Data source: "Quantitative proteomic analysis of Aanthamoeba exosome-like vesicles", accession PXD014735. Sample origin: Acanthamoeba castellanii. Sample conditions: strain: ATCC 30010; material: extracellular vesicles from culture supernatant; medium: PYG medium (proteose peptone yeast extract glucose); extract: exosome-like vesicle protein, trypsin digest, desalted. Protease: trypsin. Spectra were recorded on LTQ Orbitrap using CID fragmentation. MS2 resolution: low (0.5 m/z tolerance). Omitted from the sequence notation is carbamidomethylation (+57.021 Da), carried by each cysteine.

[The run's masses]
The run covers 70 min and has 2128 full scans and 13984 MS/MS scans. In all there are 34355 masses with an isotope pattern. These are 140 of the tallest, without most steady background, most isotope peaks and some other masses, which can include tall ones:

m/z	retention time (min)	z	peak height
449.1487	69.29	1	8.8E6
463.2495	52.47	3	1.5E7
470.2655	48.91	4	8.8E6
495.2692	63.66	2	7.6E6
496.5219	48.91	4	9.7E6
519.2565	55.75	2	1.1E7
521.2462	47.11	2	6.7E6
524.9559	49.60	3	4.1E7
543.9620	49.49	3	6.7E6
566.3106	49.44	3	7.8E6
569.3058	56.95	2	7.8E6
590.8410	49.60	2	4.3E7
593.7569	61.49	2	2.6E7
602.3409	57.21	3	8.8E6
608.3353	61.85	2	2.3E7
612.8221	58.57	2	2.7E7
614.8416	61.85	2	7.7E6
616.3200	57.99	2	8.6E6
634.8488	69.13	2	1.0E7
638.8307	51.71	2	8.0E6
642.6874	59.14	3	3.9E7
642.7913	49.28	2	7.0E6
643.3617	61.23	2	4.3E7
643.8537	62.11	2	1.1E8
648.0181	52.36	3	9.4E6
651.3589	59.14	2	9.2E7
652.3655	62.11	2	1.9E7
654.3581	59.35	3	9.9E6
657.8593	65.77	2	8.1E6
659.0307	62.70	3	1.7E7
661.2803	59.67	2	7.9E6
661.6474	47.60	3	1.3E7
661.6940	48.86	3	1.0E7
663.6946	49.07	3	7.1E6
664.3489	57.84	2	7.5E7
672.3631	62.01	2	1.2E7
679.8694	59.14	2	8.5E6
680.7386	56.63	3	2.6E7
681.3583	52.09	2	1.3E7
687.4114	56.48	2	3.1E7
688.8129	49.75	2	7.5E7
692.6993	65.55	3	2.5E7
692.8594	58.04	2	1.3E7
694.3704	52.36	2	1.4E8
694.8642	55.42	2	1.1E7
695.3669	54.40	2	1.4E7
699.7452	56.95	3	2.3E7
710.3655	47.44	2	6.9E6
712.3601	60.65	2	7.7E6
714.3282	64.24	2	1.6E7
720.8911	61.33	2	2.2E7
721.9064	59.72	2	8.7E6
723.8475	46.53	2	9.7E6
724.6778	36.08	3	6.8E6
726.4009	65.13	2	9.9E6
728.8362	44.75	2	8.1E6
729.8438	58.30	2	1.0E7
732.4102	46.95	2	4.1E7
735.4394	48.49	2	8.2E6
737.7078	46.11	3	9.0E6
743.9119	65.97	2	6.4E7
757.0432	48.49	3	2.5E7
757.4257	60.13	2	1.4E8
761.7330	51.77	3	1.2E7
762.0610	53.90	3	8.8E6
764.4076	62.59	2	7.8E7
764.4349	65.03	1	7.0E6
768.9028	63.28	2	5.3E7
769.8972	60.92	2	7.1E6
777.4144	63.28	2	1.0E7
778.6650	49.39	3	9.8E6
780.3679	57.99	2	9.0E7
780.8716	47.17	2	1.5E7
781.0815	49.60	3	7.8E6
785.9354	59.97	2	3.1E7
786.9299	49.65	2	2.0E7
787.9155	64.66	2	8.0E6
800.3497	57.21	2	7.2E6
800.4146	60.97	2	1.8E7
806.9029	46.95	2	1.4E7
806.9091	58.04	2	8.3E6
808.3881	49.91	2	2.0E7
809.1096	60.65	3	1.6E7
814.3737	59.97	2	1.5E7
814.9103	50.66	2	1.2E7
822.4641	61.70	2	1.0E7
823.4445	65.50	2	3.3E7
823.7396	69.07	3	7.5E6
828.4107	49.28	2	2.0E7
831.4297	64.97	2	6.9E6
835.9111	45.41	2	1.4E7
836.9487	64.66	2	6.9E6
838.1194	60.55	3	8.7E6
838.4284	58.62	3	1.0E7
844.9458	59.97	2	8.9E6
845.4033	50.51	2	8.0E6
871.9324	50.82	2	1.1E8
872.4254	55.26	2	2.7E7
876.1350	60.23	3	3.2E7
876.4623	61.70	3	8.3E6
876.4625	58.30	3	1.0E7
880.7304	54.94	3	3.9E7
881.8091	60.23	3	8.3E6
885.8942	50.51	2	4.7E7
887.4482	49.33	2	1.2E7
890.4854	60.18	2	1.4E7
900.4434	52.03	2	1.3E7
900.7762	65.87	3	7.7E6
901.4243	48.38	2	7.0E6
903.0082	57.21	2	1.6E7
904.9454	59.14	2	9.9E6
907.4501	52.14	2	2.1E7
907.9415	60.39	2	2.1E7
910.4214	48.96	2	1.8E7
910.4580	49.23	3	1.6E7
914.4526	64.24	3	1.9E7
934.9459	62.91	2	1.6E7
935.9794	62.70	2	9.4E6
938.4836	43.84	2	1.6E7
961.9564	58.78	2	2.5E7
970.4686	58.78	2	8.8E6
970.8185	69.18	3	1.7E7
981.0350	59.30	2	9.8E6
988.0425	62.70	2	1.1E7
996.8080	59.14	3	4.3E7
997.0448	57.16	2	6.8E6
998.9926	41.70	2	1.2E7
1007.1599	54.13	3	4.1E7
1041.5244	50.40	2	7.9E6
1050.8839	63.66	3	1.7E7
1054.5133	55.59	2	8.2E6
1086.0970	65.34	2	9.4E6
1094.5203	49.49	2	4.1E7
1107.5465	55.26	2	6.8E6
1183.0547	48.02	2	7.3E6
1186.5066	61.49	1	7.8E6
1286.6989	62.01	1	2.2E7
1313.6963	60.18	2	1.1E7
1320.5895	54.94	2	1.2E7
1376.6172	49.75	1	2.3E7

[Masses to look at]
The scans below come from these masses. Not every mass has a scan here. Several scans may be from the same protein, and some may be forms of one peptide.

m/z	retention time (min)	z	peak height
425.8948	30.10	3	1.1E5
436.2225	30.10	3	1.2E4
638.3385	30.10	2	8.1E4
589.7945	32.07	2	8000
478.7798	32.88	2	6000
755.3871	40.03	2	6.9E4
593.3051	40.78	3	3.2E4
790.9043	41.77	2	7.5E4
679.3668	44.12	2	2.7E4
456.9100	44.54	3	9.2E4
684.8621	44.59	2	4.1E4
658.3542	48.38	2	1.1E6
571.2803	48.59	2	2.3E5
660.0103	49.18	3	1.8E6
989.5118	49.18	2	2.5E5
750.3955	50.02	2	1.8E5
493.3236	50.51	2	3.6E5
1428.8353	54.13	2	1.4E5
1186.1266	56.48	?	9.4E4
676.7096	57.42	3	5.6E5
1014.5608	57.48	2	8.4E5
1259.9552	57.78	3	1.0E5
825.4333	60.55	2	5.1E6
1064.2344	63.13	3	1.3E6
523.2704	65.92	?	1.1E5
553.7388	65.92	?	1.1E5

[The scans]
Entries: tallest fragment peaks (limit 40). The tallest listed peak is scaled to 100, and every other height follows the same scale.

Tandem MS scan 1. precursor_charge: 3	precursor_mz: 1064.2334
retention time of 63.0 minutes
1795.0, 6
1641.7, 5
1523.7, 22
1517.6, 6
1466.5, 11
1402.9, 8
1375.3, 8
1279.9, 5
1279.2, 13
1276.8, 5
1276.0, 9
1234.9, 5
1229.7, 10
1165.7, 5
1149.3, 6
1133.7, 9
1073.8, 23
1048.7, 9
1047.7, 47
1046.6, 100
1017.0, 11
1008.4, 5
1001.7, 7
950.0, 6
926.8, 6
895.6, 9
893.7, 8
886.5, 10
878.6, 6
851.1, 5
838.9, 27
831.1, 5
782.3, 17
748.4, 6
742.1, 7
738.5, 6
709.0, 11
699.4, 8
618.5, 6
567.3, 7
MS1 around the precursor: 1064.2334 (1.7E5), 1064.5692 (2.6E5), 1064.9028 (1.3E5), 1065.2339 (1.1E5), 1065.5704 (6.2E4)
Annotated peaks: 1046.6 (y9+) | 1402.9 (y12+ +QDI) | 878.6 (y25+++) | 782.3 (b17++) | 838.9 (b18++ +I) | 1017.0 (b21++ +IQD) | 1466.5 (b29++) | 1279.9 (y24-H2O++) | 709.0 (b15-H2O++) | 950.0 (b20-H2O++) | 1047.7 (y9+ isotope)
Candidate: GDINSAGAHLNLAVTGAIIQDIPSQVNNFIK (90%)
Source protein: GDSLlike lipase/acylhydrolase domain containing protein (ACA1_384400, L8HBE9)

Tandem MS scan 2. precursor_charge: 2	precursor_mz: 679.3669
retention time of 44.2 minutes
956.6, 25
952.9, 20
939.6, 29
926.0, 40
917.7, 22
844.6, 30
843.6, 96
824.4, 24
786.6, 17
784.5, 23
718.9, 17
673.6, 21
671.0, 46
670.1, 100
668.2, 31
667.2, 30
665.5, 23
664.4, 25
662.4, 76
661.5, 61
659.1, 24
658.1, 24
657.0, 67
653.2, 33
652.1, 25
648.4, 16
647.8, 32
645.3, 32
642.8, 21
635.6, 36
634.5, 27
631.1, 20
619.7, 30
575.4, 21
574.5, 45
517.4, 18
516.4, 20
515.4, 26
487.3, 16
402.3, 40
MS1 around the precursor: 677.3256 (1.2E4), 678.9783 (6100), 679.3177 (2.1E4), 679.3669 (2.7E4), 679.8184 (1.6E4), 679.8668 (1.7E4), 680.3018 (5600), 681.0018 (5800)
Annotated peaks: 517.4 (y5+) | 574.5 (y6+ +G) | 786.6 (y8+ +IV) | 843.6 (y9+ +G) | 515.4 (b6+) | 784.5 (b9+ +GIV) | 402.3 (y4+ or b5+) | 956.6 (y10+ or b11+) | 575.4 (y6+ isotope) | 844.6 (y9+ isotope)
Candidate: AAGMAIGIVGDAGVR (99%)
Source protein: V-type proton ATPase proteolipid subunit (ACA1_053290, L8H836)

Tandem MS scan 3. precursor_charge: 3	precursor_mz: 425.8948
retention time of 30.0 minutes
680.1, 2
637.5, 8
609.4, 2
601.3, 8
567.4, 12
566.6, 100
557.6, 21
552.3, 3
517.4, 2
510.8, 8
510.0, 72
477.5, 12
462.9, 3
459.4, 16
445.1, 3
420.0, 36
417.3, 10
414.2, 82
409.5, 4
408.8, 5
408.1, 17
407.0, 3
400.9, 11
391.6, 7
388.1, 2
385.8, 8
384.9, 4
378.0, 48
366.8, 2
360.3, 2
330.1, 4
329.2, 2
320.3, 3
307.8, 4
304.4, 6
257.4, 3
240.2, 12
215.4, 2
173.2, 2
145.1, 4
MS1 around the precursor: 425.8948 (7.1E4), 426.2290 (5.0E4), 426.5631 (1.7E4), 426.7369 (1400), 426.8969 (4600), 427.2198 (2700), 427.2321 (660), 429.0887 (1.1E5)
Annotated peaks: 477.5 (y4+) | 307.8 (y5++ +H) | 385.8 (y7++ +GV) | 459.4 (y8++ +F) | 510.0 (y9++ +T) | 566.6 (y10++ +L) | 378.0 (y10+++) | 145.1 (b2+ +GS) | 557.6 (y10-H2O++) | 240.2 (b3-H2O+) | 601.3 (y11-NH3++ or y11-H2O++) | 420.0 (p-H2O+++)
Candidate: GSLTFGVHTTQK (99%)
Source protein: Uncharacterized protein (ACA1_236340, L8H3R9)

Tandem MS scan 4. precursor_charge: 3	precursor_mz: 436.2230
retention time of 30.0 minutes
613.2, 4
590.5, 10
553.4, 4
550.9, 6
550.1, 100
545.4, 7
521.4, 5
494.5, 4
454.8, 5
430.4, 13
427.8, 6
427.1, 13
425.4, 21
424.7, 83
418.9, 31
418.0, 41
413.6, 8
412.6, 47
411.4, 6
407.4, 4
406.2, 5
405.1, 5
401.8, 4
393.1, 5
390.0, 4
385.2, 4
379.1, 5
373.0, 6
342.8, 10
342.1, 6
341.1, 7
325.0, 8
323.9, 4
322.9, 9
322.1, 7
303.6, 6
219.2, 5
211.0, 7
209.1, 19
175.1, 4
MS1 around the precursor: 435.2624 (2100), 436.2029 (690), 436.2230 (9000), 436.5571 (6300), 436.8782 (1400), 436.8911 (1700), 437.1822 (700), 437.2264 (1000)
Annotated peaks: 175.1 (y1+ +R) | 545.4 (y4+ +ELK) | 411.4 (y6++ +FE) | 521.4 (y8++ +GY) | 550.1 (y9++ +G) | 412.6 (y10+++ +H) | 209.1 (b2+ +AH) | 322.9 (b4+ or y7-H2O+++) | 430.4 (p-H2O+++)
Candidate: AHGGYFEELKR (99%)
Source protein: GDSLlike lipase/acylhydrolase domain containing protein (ACA1_384400, L8HBE9)

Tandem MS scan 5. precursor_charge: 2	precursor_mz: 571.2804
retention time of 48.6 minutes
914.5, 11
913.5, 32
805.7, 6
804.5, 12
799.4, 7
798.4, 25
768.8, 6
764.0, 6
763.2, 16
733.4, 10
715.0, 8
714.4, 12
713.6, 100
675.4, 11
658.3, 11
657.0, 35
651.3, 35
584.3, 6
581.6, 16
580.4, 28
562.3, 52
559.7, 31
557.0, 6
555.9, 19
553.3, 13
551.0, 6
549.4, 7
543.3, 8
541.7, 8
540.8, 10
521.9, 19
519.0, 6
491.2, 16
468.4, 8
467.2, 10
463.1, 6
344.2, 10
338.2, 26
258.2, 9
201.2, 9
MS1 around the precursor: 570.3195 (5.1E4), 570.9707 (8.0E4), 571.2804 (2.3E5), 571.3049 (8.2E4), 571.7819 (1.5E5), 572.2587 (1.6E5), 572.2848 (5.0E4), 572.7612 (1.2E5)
Annotated peaks: 338.2 (y2+ +YR) | 467.2 (y3+ +E) | 580.4 (y4+ +L) | 651.3 (y5+ +A) | 798.4 (y6+ +F) | 913.5 (y7+ +D) | 344.2 (b3+ +DLD) | 491.2 (b4+ +F) | 675.4 (b6+ +AL) | 804.5 (b7+ +E) | 201.2 (a2+) | 799.4 (y6+ isotope) | 805.7 (b7+ isotope) | 914.5 (y7+ isotope)
Candidate: DLDFALEYR (99%)
Source protein: Uncharacterized protein (ACA1_236340, L8H3R9)

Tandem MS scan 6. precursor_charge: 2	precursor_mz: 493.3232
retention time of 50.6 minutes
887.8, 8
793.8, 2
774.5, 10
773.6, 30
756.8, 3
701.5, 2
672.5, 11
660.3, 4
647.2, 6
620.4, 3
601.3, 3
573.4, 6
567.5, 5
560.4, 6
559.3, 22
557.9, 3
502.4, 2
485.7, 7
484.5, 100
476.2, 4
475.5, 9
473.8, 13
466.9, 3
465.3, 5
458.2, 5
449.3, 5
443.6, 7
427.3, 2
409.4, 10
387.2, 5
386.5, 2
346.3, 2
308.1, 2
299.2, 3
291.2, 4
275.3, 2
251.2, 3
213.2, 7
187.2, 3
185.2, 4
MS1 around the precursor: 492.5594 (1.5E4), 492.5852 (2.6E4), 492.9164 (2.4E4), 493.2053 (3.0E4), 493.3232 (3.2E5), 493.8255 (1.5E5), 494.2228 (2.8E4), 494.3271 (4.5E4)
Annotated peaks: 502.4 (y4+) | 559.3 (y5+ +G) | 672.5 (y6+ +L) | 773.6 (y7+ +T) | 213.2 (b2+ +VL) | 427.3 (b4+ +TL) | 409.4 (b4-H2O+) | 567.5 (b6-H2O+) | 185.2 (a2+) | 484.5 (p-H2O++) | 560.4 (y5+ isotope) | 774.5 (y7+ isotope)
Candidate: VLTLGTILR (85%)
Source protein: GDSLlike lipase/acylhydrolase domain containing protein (ACA1_384400, L8HBE9)

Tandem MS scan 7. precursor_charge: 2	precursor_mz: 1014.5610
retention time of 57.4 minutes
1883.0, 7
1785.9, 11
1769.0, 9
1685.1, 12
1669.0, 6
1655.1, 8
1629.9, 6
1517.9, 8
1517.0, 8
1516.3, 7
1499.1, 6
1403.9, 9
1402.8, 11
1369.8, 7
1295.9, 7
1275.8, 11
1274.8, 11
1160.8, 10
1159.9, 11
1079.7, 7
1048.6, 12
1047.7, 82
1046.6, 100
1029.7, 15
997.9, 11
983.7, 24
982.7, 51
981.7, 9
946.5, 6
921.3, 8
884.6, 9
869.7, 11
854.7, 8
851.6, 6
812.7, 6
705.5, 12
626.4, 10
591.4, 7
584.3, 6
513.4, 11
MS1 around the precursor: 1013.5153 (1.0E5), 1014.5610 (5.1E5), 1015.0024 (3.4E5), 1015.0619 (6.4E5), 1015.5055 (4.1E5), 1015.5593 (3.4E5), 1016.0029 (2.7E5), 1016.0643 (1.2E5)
Annotated peaks: 1046.6 (y9+) | 1159.9 (y10+ +I) | 1274.8 (y11+ +D) | 1402.8 (y12+ +Q) | 513.4 (b6+) | 626.4 (b7+ +I) | 869.7 (b9+ +QD) | 982.7 (b10+ +I) | 1079.7 (b11+ +P) | 1769.0 (b17+) | 1029.7 (y9-NH3+) | 851.6 (b9-H2O+) | 983.7 (b10+ isotope) | 1047.7 (y9+ isotope) | 1160.8 (y10+ isotope) | 1275.8 (y11+ isotope) | 1403.9 (y12+ isotope)
Candidate: AVTGAIIQDIPSQVNNFIK (90%)
Source protein: GDSLlike lipase/acylhydrolase domain containing protein (ACA1_384400, L8HBE9)

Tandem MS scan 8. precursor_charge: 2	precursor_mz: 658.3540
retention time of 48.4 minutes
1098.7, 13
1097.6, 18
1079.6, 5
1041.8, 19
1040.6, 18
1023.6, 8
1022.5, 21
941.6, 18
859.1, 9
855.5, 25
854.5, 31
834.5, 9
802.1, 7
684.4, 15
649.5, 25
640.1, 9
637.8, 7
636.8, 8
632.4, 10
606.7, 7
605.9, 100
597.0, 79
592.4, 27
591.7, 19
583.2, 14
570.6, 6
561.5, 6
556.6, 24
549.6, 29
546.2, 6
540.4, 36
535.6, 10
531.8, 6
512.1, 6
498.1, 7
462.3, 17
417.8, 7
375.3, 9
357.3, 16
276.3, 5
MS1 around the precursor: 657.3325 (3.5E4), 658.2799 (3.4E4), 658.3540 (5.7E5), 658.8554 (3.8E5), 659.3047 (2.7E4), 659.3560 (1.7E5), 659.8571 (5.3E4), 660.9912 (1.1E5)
Annotated peaks: 375.3 (y4+) | 462.3 (y5+ +S) | 632.4 (y7+ +GL) | 556.6 (y12++) | 684.4 (b7+) | 854.5 (b9+ +GL) | 941.6 (b10+ +S) | 1097.6 (b12+ +VG) | 605.9 (b13++ +L) | 357.3 (y4-H2O+) | 1022.5 (b11-H2O+) | 1079.6 (b12-H2O+) | 540.4 (b12-H2O++) | 597.0 (b13-H2O++) | 1040.6 (y11+ or b11+) | 649.5 (p-H2O++) | 1023.6 (b11-H2O+ isotope) | 1098.7 (b12+ isotope)
Candidate: GFAHLASGLSVGLS (99%)
Source protein: V-type proton ATPase proteolipid subunit (ACA1_053290, L8H836)

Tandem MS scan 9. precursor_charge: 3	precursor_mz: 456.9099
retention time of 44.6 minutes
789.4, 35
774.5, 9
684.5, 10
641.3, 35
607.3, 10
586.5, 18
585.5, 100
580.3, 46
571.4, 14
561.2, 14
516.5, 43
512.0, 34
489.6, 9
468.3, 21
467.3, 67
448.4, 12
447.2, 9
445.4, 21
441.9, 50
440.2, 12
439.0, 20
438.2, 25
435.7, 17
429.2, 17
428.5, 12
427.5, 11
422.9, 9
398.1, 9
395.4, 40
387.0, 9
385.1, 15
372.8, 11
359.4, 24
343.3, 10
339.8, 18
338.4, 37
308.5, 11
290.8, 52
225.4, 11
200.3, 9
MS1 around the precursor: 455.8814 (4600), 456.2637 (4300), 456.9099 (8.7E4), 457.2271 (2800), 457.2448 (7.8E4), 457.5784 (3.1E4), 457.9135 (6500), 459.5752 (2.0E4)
Against scan 5, this peptide measures about 227.16 Da heavier. The peaks in common include scan 5's y2+, y3+ and y4+.
Annotated peaks: 338.4 (y2+ +YR) | 467.3 (y3+ +E) | 580.3 (y4+ +L) | 290.8 (y4++) | 343.3 (b3+ +VKD) | 789.4 (b7+) | 395.4 (b7++) | 516.5 (b9++ +LE) | 448.4 (y7-H2O++) | 200.3 (a2+) | 571.4 (b5+ or y9++) | 468.3 (y3+ isotope)
Candidate: VKDLDFALEYR (99%)
Source protein: Uncharacterized protein (ACA1_236340, L8H3R9)

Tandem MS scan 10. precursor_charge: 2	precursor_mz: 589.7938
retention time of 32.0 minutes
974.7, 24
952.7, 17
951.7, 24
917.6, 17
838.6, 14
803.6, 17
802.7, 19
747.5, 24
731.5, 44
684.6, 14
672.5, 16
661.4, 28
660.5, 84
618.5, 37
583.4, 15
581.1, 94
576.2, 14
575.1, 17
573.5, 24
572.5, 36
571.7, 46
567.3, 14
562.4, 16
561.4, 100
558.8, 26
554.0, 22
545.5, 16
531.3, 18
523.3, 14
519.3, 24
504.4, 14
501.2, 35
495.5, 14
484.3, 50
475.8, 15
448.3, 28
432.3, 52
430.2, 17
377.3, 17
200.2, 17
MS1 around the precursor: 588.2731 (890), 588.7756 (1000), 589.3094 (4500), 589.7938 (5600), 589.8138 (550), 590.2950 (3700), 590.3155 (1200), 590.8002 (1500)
Annotated peaks: 432.3 (y4+) | 561.4 (y5+ +E) | 660.5 (y6+ +V) | 731.5 (y7+ +A) | 802.7 (y8+ +A) | 917.6 (y9+ +D) | 974.7 (y10+ +G) | 377.3 (b4+) | 448.3 (b5+ +A) | 519.3 (b6+ +A) | 618.5 (b7+ +V) | 747.5 (b8+ +E) | 430.2 (b5-H2O+) | 501.2 (b6-H2O+) | 581.1 (p-H2O++) | 562.4 (y5+ isotope) | 661.4 (y6+ isotope)
Candidate: GFGDAAVEGTVR (99%)
Source protein: Superoxide dismutase [Cu-Zn] (ACA1_048530, L8GDC4)

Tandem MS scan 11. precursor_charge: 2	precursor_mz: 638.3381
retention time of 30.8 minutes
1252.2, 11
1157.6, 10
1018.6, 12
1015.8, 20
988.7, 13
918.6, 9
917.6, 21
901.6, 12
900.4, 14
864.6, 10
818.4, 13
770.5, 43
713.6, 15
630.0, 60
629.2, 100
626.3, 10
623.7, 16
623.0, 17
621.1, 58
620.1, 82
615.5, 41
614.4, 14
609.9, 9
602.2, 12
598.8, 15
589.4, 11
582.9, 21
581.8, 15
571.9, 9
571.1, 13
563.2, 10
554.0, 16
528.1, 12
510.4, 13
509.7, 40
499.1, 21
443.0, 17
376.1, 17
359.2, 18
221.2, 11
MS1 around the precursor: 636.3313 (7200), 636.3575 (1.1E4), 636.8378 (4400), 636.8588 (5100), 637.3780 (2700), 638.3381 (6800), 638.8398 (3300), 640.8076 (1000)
Annotated peaks: 376.1 (y3+ +TQK) | 614.4 (y5+ +HT) | 713.6 (y6+ +V) | 770.5 (y7+ +G) | 917.6 (y8+ +F) | 1018.6 (y9+ +T) | 509.7 (y9++) | 609.9 (y11++ +SL) | 359.2 (b4+) | 563.2 (b6+ +FG) | 900.4 (b9+ +VHT) | 629.2 (p-H2O++) | 918.6 (y8+ isotope)
Candidate: GSLTFGVHTTQK (99%)
Source protein: Uncharacterized protein (ACA1_236340, L8H3R9)

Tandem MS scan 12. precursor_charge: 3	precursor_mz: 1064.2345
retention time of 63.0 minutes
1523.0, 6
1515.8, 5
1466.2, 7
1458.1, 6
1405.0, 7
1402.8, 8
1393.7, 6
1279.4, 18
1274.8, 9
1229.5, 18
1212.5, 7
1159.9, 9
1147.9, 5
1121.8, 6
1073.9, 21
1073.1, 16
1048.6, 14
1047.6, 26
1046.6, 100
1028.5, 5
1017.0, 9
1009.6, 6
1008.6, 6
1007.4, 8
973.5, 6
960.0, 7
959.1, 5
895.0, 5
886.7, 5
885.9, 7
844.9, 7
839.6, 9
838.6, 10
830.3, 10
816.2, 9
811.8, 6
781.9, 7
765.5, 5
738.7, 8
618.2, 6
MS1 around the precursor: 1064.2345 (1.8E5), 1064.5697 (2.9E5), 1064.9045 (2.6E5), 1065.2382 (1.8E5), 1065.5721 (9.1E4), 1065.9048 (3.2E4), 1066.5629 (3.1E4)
Same precursor as scan 1 and at about the same time. The peaks in common include that scan's b17++, b18++, b21++, b29++, y9+ and y12+.
Annotated peaks: 1046.6 (y9+) | 1159.9 (y10+ +I) | 1274.8 (y11+ +D) | 1402.8 (y12+ +Q) | 1515.8 (y13+ +I) | 781.9 (b17++) | 838.6 (b18++ +I) | 895.0 (b19++ +I) | 959.1 (b20++ +Q) | 1017.0 (b21++ +D) | 1073.1 (b22++ +I) | 1121.8 (b23++ +P) | 1229.5 (b25++ +SQ) | 1466.2 (b29++) | 1523.0 (b30++ +I) | 1047.6 (y9+ isotope)
Candidate: GDINSAGAHLNLAVTGAIIQDIPSQVNNFIK (90%)
Source protein: GDSLlike lipase/acylhydrolase domain containing protein (ACA1_384400, L8HBE9)

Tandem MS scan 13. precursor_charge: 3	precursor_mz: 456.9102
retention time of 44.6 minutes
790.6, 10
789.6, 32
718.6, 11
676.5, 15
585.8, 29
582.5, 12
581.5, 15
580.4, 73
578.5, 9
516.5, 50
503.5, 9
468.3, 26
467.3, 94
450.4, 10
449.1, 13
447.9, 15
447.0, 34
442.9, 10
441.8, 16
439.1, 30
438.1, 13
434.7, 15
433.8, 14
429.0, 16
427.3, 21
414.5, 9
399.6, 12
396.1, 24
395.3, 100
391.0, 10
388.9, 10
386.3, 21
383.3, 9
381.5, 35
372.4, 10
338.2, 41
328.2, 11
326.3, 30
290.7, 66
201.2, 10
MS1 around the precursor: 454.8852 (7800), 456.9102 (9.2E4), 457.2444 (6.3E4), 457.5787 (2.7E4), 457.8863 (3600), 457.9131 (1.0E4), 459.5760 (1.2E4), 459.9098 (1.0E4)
The same precursor as scan 9 and at about the same time. Shared peaks include that scan's b7+, b7++, b9++, y2+, y3+, y4+ and y4++.
Annotated peaks: 338.2 (y2+ +YR) | 467.3 (y3+ +E) | 580.4 (y4+ +L) | 290.7 (y4++) | 718.6 (b6+) | 789.6 (b7+ +A) | 395.3 (b7++) | 516.5 (b9++ +LE) | 386.3 (b7-H2O++) | 326.3 (y5++ or b3-NH3+) | 468.3 (y3+ isotope) | 581.5 (y4+ isotope) | 790.6 (b7+ isotope)
Candidate: VKDLDFALEYR (99%)
Source protein: Uncharacterized protein (ACA1_236340, L8H3R9)

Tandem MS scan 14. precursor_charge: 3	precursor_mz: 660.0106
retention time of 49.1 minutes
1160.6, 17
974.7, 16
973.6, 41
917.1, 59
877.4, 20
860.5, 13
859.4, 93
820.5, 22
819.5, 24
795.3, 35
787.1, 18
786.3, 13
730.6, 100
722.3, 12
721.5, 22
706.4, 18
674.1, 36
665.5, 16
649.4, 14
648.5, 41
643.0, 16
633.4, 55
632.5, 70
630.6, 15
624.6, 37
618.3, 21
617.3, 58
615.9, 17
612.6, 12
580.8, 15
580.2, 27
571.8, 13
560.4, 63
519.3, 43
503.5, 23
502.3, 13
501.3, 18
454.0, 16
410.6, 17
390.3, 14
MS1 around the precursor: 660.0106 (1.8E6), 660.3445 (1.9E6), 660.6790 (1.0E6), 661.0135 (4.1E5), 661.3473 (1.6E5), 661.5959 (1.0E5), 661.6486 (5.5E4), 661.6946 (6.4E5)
Annotated peaks: 390.3 (y3+ +QDK) | 519.3 (y4+ +E) | 632.5 (y5+ +I) | 973.6 (y8+ +NNI) | 580.2 (y9++ +W) | 706.4 (b8+) | 819.5 (b9+ +L) | 410.6 (b9++) | 503.5 (b10++ +W) | 560.4 (b11++ +N) | 617.3 (b12++ +N) | 674.1 (b13++ +I) | 730.6 (b14++ +I) | 795.3 (b15++ +E) | 501.3 (y4-H2O+) | 721.5 (b14-H2O++) | 786.3 (y14++ or b15-H2O++) | 859.4 (y7+ or b16++) | 974.7 (y8+ isotope)
Candidate: AHQAAAVGLWNNIIEQDK (99%)
Source protein: GDSLlike lipase/acylhydrolase domain containing protein (ACA1_384400, L8HBE9)

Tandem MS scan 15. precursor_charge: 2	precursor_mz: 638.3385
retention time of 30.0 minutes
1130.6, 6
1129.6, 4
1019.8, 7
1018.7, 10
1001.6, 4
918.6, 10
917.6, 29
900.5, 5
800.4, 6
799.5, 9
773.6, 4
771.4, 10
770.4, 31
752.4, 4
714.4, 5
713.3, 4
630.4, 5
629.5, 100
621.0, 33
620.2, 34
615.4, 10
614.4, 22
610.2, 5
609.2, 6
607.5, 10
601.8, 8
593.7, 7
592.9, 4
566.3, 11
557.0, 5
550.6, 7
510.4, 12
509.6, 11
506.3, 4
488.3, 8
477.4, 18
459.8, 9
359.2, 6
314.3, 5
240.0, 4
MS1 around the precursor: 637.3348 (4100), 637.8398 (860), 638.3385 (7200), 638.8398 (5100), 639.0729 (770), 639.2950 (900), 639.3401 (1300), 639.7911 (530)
Same precursor as scan 11. Shared peaks include that scan's y5+, y6+, y7+, y8+ and y9+.
Annotated peaks: 477.4 (y4+) | 614.4 (y5+ +H) | 713.3 (y6+ +V) | 770.4 (y7+ +G) | 917.6 (y8+ +F) | 1018.7 (y9+ +T) | 566.3 (y10++ +L) | 506.3 (b5+) | 799.5 (b8+ +GVH) | 1129.6 (b11+ +TTQ) | 752.4 (y7-H2O+) | 488.3 (b5-H2O+) | 629.5 (p-H2O++) | 615.4 (y5+ isotope) | 771.4 (y7+ isotope) | 800.4 (b8+ isotope) | 918.6 (y8+ isotope) | 1019.8 (y9+ isotope)
Candidate: GSLTFGVHTTQK (99%)
Source protein: Uncharacterized protein (ACA1_236340, L8H3R9)

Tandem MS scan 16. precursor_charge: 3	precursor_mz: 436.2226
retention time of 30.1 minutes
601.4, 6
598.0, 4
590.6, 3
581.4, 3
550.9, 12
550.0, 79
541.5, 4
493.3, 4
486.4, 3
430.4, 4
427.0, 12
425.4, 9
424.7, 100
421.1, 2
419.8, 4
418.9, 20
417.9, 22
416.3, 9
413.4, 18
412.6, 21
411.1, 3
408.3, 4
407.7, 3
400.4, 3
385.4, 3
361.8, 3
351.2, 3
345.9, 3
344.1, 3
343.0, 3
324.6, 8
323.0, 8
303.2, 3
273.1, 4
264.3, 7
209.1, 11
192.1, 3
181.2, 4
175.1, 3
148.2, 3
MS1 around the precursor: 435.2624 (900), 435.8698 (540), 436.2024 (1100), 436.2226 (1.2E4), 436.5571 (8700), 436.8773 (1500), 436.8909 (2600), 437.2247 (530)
The same precursor as scan 4 and at about the same time. Shared peaks include that scan's b2+, y1+, y9++ and y10+++.
Annotated peaks: 175.1 (y1+ +R) | 303.2 (y2+ +K) | 416.3 (y3+ +L) | 550.0 (y9++) | 412.6 (y10+++ +H) | 209.1 (b2+ +AH) | 323.0 (b4+ +GG)
Candidate: AHGGYFEELKR (99%)
Source protein: GDSLlike lipase/acylhydrolase domain containing protein (ACA1_384400, L8HBE9)

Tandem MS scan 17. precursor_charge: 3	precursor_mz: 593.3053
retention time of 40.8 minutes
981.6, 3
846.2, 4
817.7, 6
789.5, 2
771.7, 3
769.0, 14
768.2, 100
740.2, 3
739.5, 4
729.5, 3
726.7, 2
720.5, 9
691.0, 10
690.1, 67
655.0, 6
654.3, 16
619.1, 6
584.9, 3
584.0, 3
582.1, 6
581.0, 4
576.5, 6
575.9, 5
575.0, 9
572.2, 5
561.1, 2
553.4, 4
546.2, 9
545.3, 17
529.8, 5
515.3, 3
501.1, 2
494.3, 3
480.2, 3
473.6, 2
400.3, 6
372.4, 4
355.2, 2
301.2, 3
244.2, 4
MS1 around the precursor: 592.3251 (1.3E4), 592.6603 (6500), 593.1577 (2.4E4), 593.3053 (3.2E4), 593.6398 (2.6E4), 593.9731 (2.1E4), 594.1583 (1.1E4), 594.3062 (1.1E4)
Annotated peaks: 720.5 (y6+) | 553.4 (y10++) | 619.1 (y11++ +M) | 654.3 (y12++ +A) | 690.1 (y13++ +A) | 739.5 (y14++ +V) | 768.2 (y15++ +G) | 817.7 (y16++ +V) | 846.2 (y17++ +G) | 244.2 (b3+ +SGV) | 301.2 (b4+ +G) | 400.3 (b5+ +V) | 529.8 (b12++)
Candidate: SGVGVAAMGVTKPDMVMK (99%)
Source protein: V-type proton ATPase proteolipid subunit (ACA1_053290, L8H836)

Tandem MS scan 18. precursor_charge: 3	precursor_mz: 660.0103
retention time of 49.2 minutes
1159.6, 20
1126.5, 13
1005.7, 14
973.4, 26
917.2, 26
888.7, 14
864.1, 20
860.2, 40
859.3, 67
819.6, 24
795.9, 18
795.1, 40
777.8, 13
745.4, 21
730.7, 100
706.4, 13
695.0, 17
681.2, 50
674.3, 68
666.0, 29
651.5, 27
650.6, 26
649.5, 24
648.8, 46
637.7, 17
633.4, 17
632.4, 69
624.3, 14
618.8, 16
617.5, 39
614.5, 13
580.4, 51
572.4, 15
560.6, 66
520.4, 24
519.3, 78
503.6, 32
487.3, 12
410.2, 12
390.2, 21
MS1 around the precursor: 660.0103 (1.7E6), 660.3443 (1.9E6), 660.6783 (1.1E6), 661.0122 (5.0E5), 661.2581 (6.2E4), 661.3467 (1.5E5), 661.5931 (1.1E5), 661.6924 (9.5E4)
Same precursor as scan 14 and at about the same time. The peaks in common include that scan's b13++, b14++, b15++, y3+, y4+, y5+, y8+ and y9++.
Annotated peaks: 390.2 (y3+ +QDK) | 519.3 (y4+ +E) | 632.4 (y5+ +I) | 745.4 (y6+ +I) | 973.4 (y8+ +NN) | 487.3 (y8++) | 1159.6 (y9+ +W) | 580.4 (y9++) | 649.5 (b7+) | 706.4 (b8+ +G) | 819.6 (b9+ +L) | 410.2 (b9++) | 1005.7 (b10+ +W) | 503.6 (b10++) | 560.6 (b11++ +N) | 617.5 (b12++ +N) | 674.3 (b13++ +I) | 730.7 (b14++ +I) | 795.1 (b15++ +E) | 859.3 (b16++ or y7+) | 520.4 (y4+ isotope) | 633.4 (y5+ isotope)
Candidate: AHQAAAVGLWNNIIEQDK (99%)
Source protein: GDSLlike lipase/acylhydrolase domain containing protein (ACA1_384400, L8HBE9)

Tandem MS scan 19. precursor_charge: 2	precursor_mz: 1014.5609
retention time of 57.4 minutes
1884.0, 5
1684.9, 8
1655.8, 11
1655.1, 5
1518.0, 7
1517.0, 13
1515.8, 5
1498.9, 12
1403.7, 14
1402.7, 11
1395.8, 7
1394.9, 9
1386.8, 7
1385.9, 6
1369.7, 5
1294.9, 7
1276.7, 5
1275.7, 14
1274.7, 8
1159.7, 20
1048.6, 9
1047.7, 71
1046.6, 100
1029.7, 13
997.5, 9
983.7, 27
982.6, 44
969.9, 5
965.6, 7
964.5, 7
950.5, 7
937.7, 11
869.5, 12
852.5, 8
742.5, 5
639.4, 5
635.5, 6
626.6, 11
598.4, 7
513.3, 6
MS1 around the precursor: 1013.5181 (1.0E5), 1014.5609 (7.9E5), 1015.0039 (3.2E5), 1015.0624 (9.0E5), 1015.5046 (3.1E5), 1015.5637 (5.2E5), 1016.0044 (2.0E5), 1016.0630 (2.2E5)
Same precursor as scan 7 and at about the same time. Recurring here: that scan's b6+, b7+, b9+, b10+, y9+, y10+, y11+ and y12+.
Annotated peaks: 635.5 (y5+) | 1046.6 (y9+) | 1159.7 (y10+ +I) | 1274.7 (y11+ +D) | 1402.7 (y12+ +Q) | 1515.8 (y13+ +I) | 513.3 (b6+) | 626.6 (b7+ +I) | 869.5 (b9+ +QD) | 982.6 (b10+ +I) | 1294.9 (b13+ +PSQ) | 1498.9 (y13-NH3+) | 852.5 (b9-NH3+) | 964.5 (b10-H2O+) | 598.4 (a7+) | 983.7 (b10+ isotope) | 1047.7 (y9+ isotope)
Candidate: AVTGAIIQDIPSQVNNFIK (90%)
Source protein: GDSLlike lipase/acylhydrolase domain containing protein (ACA1_384400, L8HBE9)

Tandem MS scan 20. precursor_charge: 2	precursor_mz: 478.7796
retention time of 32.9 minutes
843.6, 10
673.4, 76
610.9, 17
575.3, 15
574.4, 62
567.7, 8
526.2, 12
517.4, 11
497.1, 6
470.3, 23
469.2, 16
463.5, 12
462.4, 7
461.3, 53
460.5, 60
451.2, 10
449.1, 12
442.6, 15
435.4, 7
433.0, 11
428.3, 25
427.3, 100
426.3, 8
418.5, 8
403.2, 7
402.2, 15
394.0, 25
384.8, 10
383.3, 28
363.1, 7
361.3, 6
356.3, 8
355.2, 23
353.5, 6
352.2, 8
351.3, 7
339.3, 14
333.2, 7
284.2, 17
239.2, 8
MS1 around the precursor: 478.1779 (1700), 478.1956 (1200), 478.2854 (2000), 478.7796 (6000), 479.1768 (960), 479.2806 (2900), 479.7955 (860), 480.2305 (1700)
Relative to scan 2, the neutral mass is about 401.17 Da lighter. The peaks in common include scan 2's y5+, y6+ and y9+. Moved by the same mass: that scan's b9+ to 383.3 (b4+ here).
Annotated peaks: 402.2 (y4+) | 517.4 (y5+ +D) | 574.4 (y6+ +G) | 673.4 (y7+ +V) | 394.0 (y8++ +I) | 843.6 (y9+ +G) | 284.2 (b3+ +IGI) | 383.3 (b4+ +V) | 355.2 (a4+) | 575.3 (y6+ isotope)
Candidate: IGIVGDAGVR (99%)
Source protein: V-type proton ATPase proteolipid subunit (ACA1_053290, L8H836)

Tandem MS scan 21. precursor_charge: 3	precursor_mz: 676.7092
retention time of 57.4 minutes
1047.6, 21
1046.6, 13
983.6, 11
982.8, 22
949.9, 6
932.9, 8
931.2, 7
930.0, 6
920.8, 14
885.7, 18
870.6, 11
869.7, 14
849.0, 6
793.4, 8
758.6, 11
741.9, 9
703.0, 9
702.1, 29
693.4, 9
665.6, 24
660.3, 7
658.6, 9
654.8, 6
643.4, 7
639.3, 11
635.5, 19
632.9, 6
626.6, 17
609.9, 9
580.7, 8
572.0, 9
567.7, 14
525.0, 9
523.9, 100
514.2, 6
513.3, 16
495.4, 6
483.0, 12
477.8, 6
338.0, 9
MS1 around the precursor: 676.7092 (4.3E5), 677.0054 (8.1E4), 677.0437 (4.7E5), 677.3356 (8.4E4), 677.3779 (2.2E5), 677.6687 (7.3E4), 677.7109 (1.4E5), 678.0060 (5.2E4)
Same neutral mass as scan 19, at another charge and at about the same time. The peaks in common include that scan's b6+, b7+, b9+, b10+, y5+ and y9+.
Annotated peaks: 635.5 (y5+) | 1046.6 (y9+) | 523.9 (y9++) | 580.7 (y10++ +I) | 702.1 (y12++ +QD) | 758.6 (y13++ +I) | 930.0 (y17++) | 513.3 (b6+) | 626.6 (b7+ +I) | 869.7 (b9+ +QD) | 982.8 (b10+ +I) | 920.8 (y17-H2O++) | 495.4 (b6-H2O+) | 483.0 (b10-H2O++) | 639.3 (b13-H2O++) | 514.2 (b6+ isotope)
Candidate: AVTGAIIQDIPSQVNNFIK (90%)
Source protein: GDSLlike lipase/acylhydrolase domain containing protein (ACA1_384400, L8HBE9)

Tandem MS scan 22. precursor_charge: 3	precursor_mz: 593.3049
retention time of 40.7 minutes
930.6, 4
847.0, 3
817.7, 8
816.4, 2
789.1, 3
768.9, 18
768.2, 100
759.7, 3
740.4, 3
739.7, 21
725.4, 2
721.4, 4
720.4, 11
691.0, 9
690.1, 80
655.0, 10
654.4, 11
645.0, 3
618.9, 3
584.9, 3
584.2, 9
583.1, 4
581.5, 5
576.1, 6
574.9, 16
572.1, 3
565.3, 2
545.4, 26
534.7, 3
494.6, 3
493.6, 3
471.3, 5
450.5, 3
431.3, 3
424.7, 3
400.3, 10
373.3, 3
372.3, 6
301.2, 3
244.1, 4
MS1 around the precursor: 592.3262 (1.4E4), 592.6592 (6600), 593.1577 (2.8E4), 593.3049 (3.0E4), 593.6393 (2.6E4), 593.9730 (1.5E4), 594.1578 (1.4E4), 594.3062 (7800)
Same precursor as scan 17 and at about the same time. Shared peaks include scan 17's b5+, y6+, y11++, y12++, y13++, y14++, y15++ and y16++.
Annotated peaks: 720.4 (y6+) | 618.9 (y11++) | 654.4 (y12++ +A) | 690.1 (y13++ +A) | 739.7 (y14++ +V) | 768.2 (y15++ +G) | 817.7 (y16++ +V) | 545.4 (y16+++) | 244.1 (b3+ +SGV) | 301.2 (b4+ +G) | 400.3 (b5+ +V) | 471.3 (b6+ +A) | 930.6 (b11+) | 816.4 (b17++) | 372.3 (a5+) | 721.4 (y6+ isotope)
Candidate: SGVGVAAMGVTKPDMVMK (99%)
Source protein: V-type proton ATPase proteolipid subunit (ACA1_053290, L8H836)

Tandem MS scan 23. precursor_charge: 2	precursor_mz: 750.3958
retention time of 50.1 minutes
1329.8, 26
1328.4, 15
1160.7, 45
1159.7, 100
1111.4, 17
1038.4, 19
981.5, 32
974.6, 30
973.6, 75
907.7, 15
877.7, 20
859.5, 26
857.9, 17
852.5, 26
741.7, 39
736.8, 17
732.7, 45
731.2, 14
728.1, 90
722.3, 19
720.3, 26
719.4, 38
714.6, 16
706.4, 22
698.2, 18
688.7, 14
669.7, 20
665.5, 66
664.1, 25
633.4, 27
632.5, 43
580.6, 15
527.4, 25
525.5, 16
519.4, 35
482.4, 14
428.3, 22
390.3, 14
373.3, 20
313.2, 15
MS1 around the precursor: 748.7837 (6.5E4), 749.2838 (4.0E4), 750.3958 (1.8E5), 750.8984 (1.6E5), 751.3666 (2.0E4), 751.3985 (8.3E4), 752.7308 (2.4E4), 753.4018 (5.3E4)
Relative to scan 18, this peptide measures about 478.23 Da lighter. Recurring here: that scan's y3+, y4+, y5+, y8+, y9+ and y9++. Shifted by that mass: that scan's b10+ to 527.4 (b5+ here).
Annotated peaks: 390.3 (y3+ +QDK) | 519.4 (y4+ +E) | 632.5 (y5+ +I) | 859.5 (y7+ +NI) | 973.6 (y8+ +N) | 1159.7 (y9+ +W) | 580.6 (y9++) | 1329.8 (y11+ +GL) | 665.5 (y11++) | 527.4 (b5+) | 981.5 (b9+) | 313.2 (a4+) | 373.3 (y6++ or y3-NH3+) | 741.7 (p-H2O++) | 974.6 (y8+ isotope) | 1160.7 (y9+ isotope)
Candidate: AVGLWNNIIEQDK (99%)
Source protein: GDSLlike lipase/acylhydrolase domain containing protein (ACA1_384400, L8HBE9)

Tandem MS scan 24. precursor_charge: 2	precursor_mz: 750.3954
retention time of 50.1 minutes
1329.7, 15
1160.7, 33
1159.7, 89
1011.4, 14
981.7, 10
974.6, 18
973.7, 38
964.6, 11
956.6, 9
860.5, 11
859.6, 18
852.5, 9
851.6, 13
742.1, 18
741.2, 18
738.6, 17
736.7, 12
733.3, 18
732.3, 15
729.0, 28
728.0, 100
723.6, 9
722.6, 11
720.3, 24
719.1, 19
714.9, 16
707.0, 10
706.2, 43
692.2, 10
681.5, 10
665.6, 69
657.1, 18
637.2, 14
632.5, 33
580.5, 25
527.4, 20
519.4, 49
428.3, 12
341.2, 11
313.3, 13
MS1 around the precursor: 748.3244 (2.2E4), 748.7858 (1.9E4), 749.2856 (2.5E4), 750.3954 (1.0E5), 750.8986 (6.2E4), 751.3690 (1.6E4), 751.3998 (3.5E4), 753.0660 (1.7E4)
The same precursor as scan 23 and at about the same time. Recurring here: scan 23's y4+, y5+, y7+, y8+, y9+, y9++, y11+ and y11++.
Annotated peaks: 519.4 (y4+) | 632.5 (y5+ +I) | 859.6 (y7+ +NI) | 973.7 (y8+ +N) | 1159.7 (y9+ +W) | 580.5 (y9++) | 637.2 (y10++ +L) | 1329.7 (y11+ +G) | 665.6 (y11++) | 341.2 (b4+) | 527.4 (b5+ +W) | 981.7 (b9+) | 956.6 (y8-NH3+) | 706.2 (y12-H2O++) | 738.6 (b7-NH3+) | 851.6 (b8-NH3+) | 964.6 (b9-NH3+) | 313.3 (a4+) | 860.5 (y7+ isotope) | 974.6 (y8+ isotope) | 1160.7 (y9+ isotope)
Candidate: AVGLWNNIIEQDK (99%)
Source protein: GDSLlike lipase/acylhydrolase domain containing protein (ACA1_384400, L8HBE9)

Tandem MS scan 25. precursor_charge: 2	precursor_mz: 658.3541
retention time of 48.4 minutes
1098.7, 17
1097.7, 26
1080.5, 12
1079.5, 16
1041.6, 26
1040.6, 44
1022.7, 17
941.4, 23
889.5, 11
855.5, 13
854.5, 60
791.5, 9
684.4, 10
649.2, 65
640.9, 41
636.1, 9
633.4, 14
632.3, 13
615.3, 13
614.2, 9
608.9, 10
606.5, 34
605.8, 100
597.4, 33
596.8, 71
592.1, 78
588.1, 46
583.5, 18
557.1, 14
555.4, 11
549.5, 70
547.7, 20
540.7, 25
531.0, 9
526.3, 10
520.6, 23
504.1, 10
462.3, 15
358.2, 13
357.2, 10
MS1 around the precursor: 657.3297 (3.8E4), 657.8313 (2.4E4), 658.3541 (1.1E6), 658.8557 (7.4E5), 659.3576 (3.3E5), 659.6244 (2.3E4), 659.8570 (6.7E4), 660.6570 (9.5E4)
Same precursor as scan 8 and at about the same time. The peaks in common include scan 8's b7+, b9+, b10+, b12+, b13++, y5+ and y7+.
Annotated peaks: 462.3 (y5+) | 632.3 (y7+ +GL) | 1040.6 (y11+) | 526.3 (b5+) | 597.4 (b6+ +A) | 684.4 (b7+ +S) | 854.5 (b9+ +GL) | 941.4 (b10+ +S) | 1097.7 (b12+ +VG) | 549.5 (b12++) | 605.8 (b13++ +L) | 357.2 (y4-H2O+) | 358.2 (y4-NH3+) | 1022.7 (b11-H2O+ or y11-H2O+) | 649.2 (p-H2O++) | 855.5 (b9+ isotope) | 1041.6 (y11+ isotope) | 1098.7 (b12+ isotope)
Candidate: GFAHLASGLSVGLS (99%)
Source protein: V-type proton ATPase proteolipid subunit (ACA1_053290, L8H836)

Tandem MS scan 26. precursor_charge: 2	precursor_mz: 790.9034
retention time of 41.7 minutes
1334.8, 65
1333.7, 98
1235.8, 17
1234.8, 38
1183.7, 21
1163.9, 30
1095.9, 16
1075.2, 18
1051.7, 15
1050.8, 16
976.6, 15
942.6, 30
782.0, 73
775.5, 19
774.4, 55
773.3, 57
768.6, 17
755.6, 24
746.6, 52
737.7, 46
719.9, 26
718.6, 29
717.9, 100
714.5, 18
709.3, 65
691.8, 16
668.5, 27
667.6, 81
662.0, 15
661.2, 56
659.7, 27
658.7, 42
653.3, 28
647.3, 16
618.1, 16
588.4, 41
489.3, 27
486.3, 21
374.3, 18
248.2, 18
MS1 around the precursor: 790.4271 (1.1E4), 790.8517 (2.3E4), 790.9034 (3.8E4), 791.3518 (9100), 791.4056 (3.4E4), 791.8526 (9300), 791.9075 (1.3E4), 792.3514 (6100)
Annotated peaks: 248.2 (y3+ +TGA) | 1050.8 (b11+) | 1163.9 (b12+ +L) | 1234.8 (b13+ +A) | 618.1 (b13++) | 1333.7 (b14+ +V) | 667.6 (b14++) | 717.9 (b15++ +T) | 746.6 (b16++ +G) | 782.0 (p-H2O++) | 1235.8 (b13+ isotope) | 1334.8 (b14+ isotope)
Candidate: GDINSAGAHLNLAVTGA (35%)
Source protein: GDSLlike lipase/acylhydrolase domain containing protein (ACA1_384400, L8HBE9), if the peptide is right

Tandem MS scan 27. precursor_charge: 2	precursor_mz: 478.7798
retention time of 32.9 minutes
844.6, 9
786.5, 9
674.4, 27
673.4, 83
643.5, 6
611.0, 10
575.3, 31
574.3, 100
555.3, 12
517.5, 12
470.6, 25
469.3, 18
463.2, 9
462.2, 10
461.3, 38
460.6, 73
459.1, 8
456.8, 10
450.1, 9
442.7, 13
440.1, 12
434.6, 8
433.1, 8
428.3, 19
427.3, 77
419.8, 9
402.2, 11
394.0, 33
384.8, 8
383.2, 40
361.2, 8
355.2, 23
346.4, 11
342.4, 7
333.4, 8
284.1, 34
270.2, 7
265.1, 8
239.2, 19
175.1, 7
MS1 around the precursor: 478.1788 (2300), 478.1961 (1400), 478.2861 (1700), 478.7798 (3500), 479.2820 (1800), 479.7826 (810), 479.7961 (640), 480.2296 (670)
The same precursor as scan 20 and at about the same time. The peaks in common include scan 20's b3+, b4+, y4+, y6+, y7+ and y8++.
Annotated peaks: 175.1 (y1+ +R) | 402.2 (y4+ +AGV) | 574.3 (y6+ +GD) | 673.4 (y7+ +V) | 786.5 (y8+ +I) | 394.0 (y8++) | 284.1 (b3+ +IGI) | 383.2 (b4+ +V) | 555.3 (b6+ +GD) | 384.8 (y8-H2O++) | 355.2 (a4+) | 575.3 (y6+ isotope) | 674.4 (y7+ isotope)
Candidate: IGIVGDAGVR (99%)
Source protein: V-type proton ATPase proteolipid subunit (ACA1_053290, L8H836)

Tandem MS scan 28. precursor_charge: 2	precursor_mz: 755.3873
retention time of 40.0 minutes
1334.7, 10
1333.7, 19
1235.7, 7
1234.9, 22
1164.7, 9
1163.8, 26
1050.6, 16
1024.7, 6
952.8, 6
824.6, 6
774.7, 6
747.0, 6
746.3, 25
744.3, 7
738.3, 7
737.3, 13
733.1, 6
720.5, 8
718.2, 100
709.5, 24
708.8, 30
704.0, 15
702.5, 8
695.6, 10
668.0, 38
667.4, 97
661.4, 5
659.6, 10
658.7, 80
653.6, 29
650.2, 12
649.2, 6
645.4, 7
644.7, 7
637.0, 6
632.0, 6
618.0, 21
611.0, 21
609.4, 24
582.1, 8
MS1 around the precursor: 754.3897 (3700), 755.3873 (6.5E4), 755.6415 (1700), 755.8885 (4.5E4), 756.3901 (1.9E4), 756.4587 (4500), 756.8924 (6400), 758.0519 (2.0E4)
Annotated peaks: 824.6 (y8+) | 952.8 (y10+ +GA) | 1050.6 (b11+) | 1163.8 (b12+ +L) | 1234.9 (b13+ +A) | 618.0 (b13++) | 1333.7 (b14+ +V) | 667.4 (b14++) | 718.2 (b15++ or y15-H2O++) | 746.3 (p-H2O++) | 1164.7 (b12+ isotope) | 1235.7 (b13+ isotope) | 1334.7 (b14+ isotope)
Candidate: GDINSAGAHLNLAVTG (80%)
Source protein: GDSLlike lipase/acylhydrolase domain containing protein (ACA1_384400, L8HBE9), if the peptide is right

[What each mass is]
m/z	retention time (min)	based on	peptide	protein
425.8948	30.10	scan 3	GSLTFGVHTTQK	Uncharacterized protein (L8H3R9)
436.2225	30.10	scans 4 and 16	AHGGYFEELKR	GDSLlike lipase/acylhydrolase domain containing protein (L8HBE9)
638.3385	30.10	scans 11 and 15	GSLTFGVHTTQK	Uncharacterized protein (L8H3R9)
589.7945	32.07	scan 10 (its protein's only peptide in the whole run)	GFGDAAVEGTVR	Superoxide dismutase [Cu-Zn] (L8GDC4) (rests on one peptide)
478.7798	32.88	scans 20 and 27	IGIVGDAGVR	V-type proton ATPase proteolipid subunit (L8H836)
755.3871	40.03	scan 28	GDINSAGAHLNLAVTG (uncertain)	GDSLlike lipase/acylhydrolase domain containing protein (L8HBE9), if the peptide is right
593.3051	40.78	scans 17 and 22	SGVGVAAMGVTKPDMVMK	V-type proton ATPase proteolipid subunit (L8H836)
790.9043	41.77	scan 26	GDINSAGAHLNLAVTGA (only a guess)	GDSLlike lipase/acylhydrolase domain containing protein (L8HBE9), if the peptide is right
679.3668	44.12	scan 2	AAGMAIGIVGDAGVR	V-type proton ATPase proteolipid subunit (L8H836)
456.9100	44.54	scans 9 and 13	VKDLDFALEYR	Uncharacterized protein (L8H3R9)
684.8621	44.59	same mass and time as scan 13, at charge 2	VKDLDFALEYR	Uncharacterized protein (L8H3R9)
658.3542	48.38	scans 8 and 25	GFAHLASGLSVGLS	V-type proton ATPase proteolipid subunit (L8H836)
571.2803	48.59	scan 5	DLDFALEYR	Uncharacterized protein (L8H3R9)
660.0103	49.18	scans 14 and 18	AHQAAAVGLWNNIIEQDK	GDSLlike lipase/acylhydrolase domain containing protein (L8HBE9)
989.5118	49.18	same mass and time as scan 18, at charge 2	AHQAAAVGLWNNIIEQDK	GDSLlike lipase/acylhydrolase domain containing protein (L8HBE9)
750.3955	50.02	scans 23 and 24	AVGLWNNIIEQDK	GDSLlike lipase/acylhydrolase domain containing protein (L8HBE9)
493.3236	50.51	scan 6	VLTLGTILR	GDSLlike lipase/acylhydrolase domain containing protein (L8HBE9)
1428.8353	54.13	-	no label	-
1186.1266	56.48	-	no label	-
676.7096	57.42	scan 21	AVTGAIIQDIPSQVNNFIK	GDSLlike lipase/acylhydrolase domain containing protein (L8HBE9)
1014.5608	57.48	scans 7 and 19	AVTGAIIQDIPSQVNNFIK	GDSLlike lipase/acylhydrolase domain containing protein (L8HBE9)
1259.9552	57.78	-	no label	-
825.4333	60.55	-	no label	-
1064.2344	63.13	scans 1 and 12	GDINSAGAHLNLAVTGAIIQDIPSQVNNFIK	GDSLlike lipase/acylhydrolase domain containing protein (L8HBE9)
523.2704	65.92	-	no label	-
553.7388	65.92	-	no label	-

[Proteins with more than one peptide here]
- Scans 1, 4, 6, 7, 12, 14, 16, 18, 19, 21, 23 and 24: 6 peptides of GDSLlike lipase/acylhydrolase domain containing protein (ACA1_384400, L8HBE9). These scans cover residues 150-158, 172-202, 218-228 and 278-295 of its 316 residues. Scans 26 and 28 may belong here too.
- Scans 2, 8, 17, 20, 22, 25 and 27: 4 peptides of V-type proton ATPase proteolipid subunit (ACA1_053290, L8H836). These scans cover residues 48-65, 101-114 and 117-131 of its 167 residues.
- Scans 3, 5, 9, 11, 13 and 15: 3 peptides of Uncharacterized protein (ACA1_236340, L8H3R9). These scans cover residues 23-33 and 97-108 of its 186 residues.